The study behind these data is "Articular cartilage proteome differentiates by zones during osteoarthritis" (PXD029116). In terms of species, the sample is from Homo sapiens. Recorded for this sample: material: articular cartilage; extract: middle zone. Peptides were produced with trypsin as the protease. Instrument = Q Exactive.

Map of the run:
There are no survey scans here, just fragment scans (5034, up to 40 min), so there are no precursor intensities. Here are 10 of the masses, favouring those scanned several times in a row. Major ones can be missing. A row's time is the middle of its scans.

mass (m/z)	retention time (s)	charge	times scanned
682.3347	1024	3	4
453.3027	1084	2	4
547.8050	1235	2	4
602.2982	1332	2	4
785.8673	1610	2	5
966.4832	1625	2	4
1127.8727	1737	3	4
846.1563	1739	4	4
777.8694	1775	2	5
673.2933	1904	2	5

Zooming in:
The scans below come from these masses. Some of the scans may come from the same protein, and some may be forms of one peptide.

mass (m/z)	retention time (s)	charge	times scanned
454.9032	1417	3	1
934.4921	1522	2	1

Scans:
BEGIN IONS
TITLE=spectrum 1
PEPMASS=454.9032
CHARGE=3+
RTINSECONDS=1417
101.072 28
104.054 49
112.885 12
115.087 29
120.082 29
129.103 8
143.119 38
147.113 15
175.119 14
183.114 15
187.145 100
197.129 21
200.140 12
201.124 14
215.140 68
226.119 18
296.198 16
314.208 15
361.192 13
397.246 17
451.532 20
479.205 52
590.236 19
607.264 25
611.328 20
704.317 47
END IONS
Ions assigned: 175.119 y1; 479.205 y4; 607.264 y5; 704.317 y6; 215.140 b2; 314.208 b3; 590.236 y5-NH3; 197.129 b2-H2O; 296.198 b3-H2O; 397.246 b4-H2O; 187.145 a2; 183.114 VT-H2O internal; 201.124 VT internal; 226.119 PQ internal; 101.072 Imm-Q; 104.054 Imm-M
Match: TLVTIMPQGSC(cam)R 0.99

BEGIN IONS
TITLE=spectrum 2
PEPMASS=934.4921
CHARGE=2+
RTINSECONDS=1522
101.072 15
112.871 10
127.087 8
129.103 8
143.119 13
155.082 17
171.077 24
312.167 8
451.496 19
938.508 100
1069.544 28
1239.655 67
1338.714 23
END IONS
Ions assigned: 938.508 y10; 1069.544 y11; 1239.655 y13; 1338.714 y14; 312.167 y3-NH3; 127.087 GP-CO internal; 155.082 GP internal; 171.077 P(ox)G internal; 101.072 Imm-Q
Match: SGLGSQVGLMP(ox)GSVGPVGPR 0.30

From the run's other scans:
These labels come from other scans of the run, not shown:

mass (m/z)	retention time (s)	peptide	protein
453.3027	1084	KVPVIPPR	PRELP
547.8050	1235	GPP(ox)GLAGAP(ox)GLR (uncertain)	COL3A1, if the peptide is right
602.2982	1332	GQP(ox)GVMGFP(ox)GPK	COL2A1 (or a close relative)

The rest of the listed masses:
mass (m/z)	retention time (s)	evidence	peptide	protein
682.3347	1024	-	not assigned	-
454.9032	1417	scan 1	TLVTIMPQGSC(cam)R	CILP2
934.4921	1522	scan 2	SGLGSQVGLMP(ox)GSVGPVGPR (only a guess)	COL5A2, if the peptide is right
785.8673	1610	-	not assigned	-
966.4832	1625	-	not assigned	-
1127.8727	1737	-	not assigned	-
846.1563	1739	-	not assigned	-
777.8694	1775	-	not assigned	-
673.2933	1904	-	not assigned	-